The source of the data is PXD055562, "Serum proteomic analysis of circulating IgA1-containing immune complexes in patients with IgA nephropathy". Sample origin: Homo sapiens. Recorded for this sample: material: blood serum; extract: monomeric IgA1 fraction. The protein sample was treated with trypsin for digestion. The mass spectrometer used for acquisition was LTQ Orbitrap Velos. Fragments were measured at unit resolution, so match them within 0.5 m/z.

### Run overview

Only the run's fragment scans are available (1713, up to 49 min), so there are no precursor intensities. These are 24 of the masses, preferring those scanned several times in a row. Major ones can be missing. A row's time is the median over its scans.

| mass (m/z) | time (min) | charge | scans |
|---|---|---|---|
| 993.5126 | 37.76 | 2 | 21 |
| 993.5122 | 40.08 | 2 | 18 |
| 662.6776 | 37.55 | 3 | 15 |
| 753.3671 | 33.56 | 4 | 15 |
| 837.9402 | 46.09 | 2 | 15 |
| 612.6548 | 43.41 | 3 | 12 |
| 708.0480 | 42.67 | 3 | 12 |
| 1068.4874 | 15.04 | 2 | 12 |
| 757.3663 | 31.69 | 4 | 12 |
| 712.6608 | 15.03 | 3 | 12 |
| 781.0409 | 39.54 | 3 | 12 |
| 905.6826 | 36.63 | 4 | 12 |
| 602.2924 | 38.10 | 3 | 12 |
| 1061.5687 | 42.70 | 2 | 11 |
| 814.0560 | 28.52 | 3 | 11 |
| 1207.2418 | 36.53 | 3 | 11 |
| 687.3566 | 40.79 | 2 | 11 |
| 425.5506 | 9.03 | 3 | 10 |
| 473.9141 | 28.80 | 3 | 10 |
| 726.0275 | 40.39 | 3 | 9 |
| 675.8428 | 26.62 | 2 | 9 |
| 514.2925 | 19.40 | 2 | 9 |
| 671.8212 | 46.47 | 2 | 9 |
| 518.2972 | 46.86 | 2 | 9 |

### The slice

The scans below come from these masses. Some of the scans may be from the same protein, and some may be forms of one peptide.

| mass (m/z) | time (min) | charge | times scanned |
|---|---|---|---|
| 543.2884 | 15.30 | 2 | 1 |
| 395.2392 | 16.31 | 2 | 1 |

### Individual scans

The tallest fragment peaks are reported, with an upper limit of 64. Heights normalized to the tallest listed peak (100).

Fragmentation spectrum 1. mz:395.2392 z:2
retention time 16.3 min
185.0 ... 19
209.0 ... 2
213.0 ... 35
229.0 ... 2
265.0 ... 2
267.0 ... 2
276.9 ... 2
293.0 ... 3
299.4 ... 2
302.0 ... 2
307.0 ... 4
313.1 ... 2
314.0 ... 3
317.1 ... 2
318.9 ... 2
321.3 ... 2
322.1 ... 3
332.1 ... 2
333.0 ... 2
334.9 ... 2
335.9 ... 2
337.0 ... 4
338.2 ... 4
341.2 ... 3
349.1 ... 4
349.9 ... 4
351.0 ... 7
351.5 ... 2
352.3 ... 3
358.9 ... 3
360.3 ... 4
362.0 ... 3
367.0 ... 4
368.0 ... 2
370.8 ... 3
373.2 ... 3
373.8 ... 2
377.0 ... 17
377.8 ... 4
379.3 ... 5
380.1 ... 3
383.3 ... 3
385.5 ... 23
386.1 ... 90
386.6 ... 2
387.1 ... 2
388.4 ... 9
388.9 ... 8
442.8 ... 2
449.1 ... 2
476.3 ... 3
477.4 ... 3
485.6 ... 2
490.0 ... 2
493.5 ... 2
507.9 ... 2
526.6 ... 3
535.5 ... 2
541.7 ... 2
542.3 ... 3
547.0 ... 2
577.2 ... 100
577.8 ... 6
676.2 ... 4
Assignments: 577.2 (y5), 676.2 (y6), 213.0 (b2), 314.0 (b3), 542.3 (b5), 185.0 (a2), 386.1 (p-H2O^2+)
Leading candidate: LVTDLTK (0.60)
Source protein: Albumin (ALB, P02768), if the peptide is right

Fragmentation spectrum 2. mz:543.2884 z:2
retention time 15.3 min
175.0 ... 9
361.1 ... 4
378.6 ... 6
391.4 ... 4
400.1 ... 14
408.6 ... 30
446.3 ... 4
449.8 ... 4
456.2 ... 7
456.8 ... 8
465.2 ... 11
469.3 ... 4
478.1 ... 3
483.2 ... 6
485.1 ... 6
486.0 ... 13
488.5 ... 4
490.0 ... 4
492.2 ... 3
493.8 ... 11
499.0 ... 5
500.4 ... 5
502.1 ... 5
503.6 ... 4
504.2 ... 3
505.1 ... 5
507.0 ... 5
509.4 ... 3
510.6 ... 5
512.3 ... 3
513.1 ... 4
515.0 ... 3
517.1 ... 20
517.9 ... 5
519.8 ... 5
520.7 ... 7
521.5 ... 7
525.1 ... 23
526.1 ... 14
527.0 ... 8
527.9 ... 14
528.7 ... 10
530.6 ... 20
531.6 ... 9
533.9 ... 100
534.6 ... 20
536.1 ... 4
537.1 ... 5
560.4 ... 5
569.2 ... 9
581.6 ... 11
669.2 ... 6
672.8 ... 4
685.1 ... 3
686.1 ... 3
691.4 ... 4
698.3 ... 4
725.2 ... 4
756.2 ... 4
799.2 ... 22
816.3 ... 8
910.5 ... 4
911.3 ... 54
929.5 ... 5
Assignments: no assignments
Leading candidate: unassigned

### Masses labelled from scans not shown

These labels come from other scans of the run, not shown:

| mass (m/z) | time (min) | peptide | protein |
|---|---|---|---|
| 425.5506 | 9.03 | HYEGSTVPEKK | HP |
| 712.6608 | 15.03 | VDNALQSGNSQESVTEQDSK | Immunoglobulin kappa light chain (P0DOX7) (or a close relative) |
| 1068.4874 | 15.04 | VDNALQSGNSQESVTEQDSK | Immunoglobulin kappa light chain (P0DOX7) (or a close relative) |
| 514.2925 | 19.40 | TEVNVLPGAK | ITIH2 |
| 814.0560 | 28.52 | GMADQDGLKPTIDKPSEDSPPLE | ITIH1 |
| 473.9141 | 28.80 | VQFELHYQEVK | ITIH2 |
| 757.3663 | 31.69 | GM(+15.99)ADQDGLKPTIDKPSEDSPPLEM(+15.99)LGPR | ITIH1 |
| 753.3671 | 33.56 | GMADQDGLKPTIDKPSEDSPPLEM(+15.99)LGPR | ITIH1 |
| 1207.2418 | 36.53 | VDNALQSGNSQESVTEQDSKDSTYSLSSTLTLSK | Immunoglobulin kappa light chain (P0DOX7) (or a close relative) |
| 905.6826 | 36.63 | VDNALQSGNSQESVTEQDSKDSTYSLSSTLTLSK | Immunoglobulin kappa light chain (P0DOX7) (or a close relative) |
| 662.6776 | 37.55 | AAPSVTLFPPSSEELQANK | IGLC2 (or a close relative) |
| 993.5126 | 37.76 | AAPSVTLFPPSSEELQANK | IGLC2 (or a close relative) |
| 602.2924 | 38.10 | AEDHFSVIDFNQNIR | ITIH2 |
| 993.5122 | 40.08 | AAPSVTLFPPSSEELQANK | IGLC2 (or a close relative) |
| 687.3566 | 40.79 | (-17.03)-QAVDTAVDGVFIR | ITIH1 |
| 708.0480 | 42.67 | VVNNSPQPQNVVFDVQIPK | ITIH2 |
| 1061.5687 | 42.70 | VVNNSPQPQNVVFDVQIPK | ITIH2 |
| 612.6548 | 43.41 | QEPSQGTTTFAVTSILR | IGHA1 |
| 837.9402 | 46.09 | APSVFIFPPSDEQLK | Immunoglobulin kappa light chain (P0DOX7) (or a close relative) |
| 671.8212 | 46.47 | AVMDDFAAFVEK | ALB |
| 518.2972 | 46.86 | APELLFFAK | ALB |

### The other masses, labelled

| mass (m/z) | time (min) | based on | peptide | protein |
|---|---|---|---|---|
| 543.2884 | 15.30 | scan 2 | unknown | - |
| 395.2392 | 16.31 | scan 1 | LVTDLTK (uncertain) | ALB, if the peptide is right |
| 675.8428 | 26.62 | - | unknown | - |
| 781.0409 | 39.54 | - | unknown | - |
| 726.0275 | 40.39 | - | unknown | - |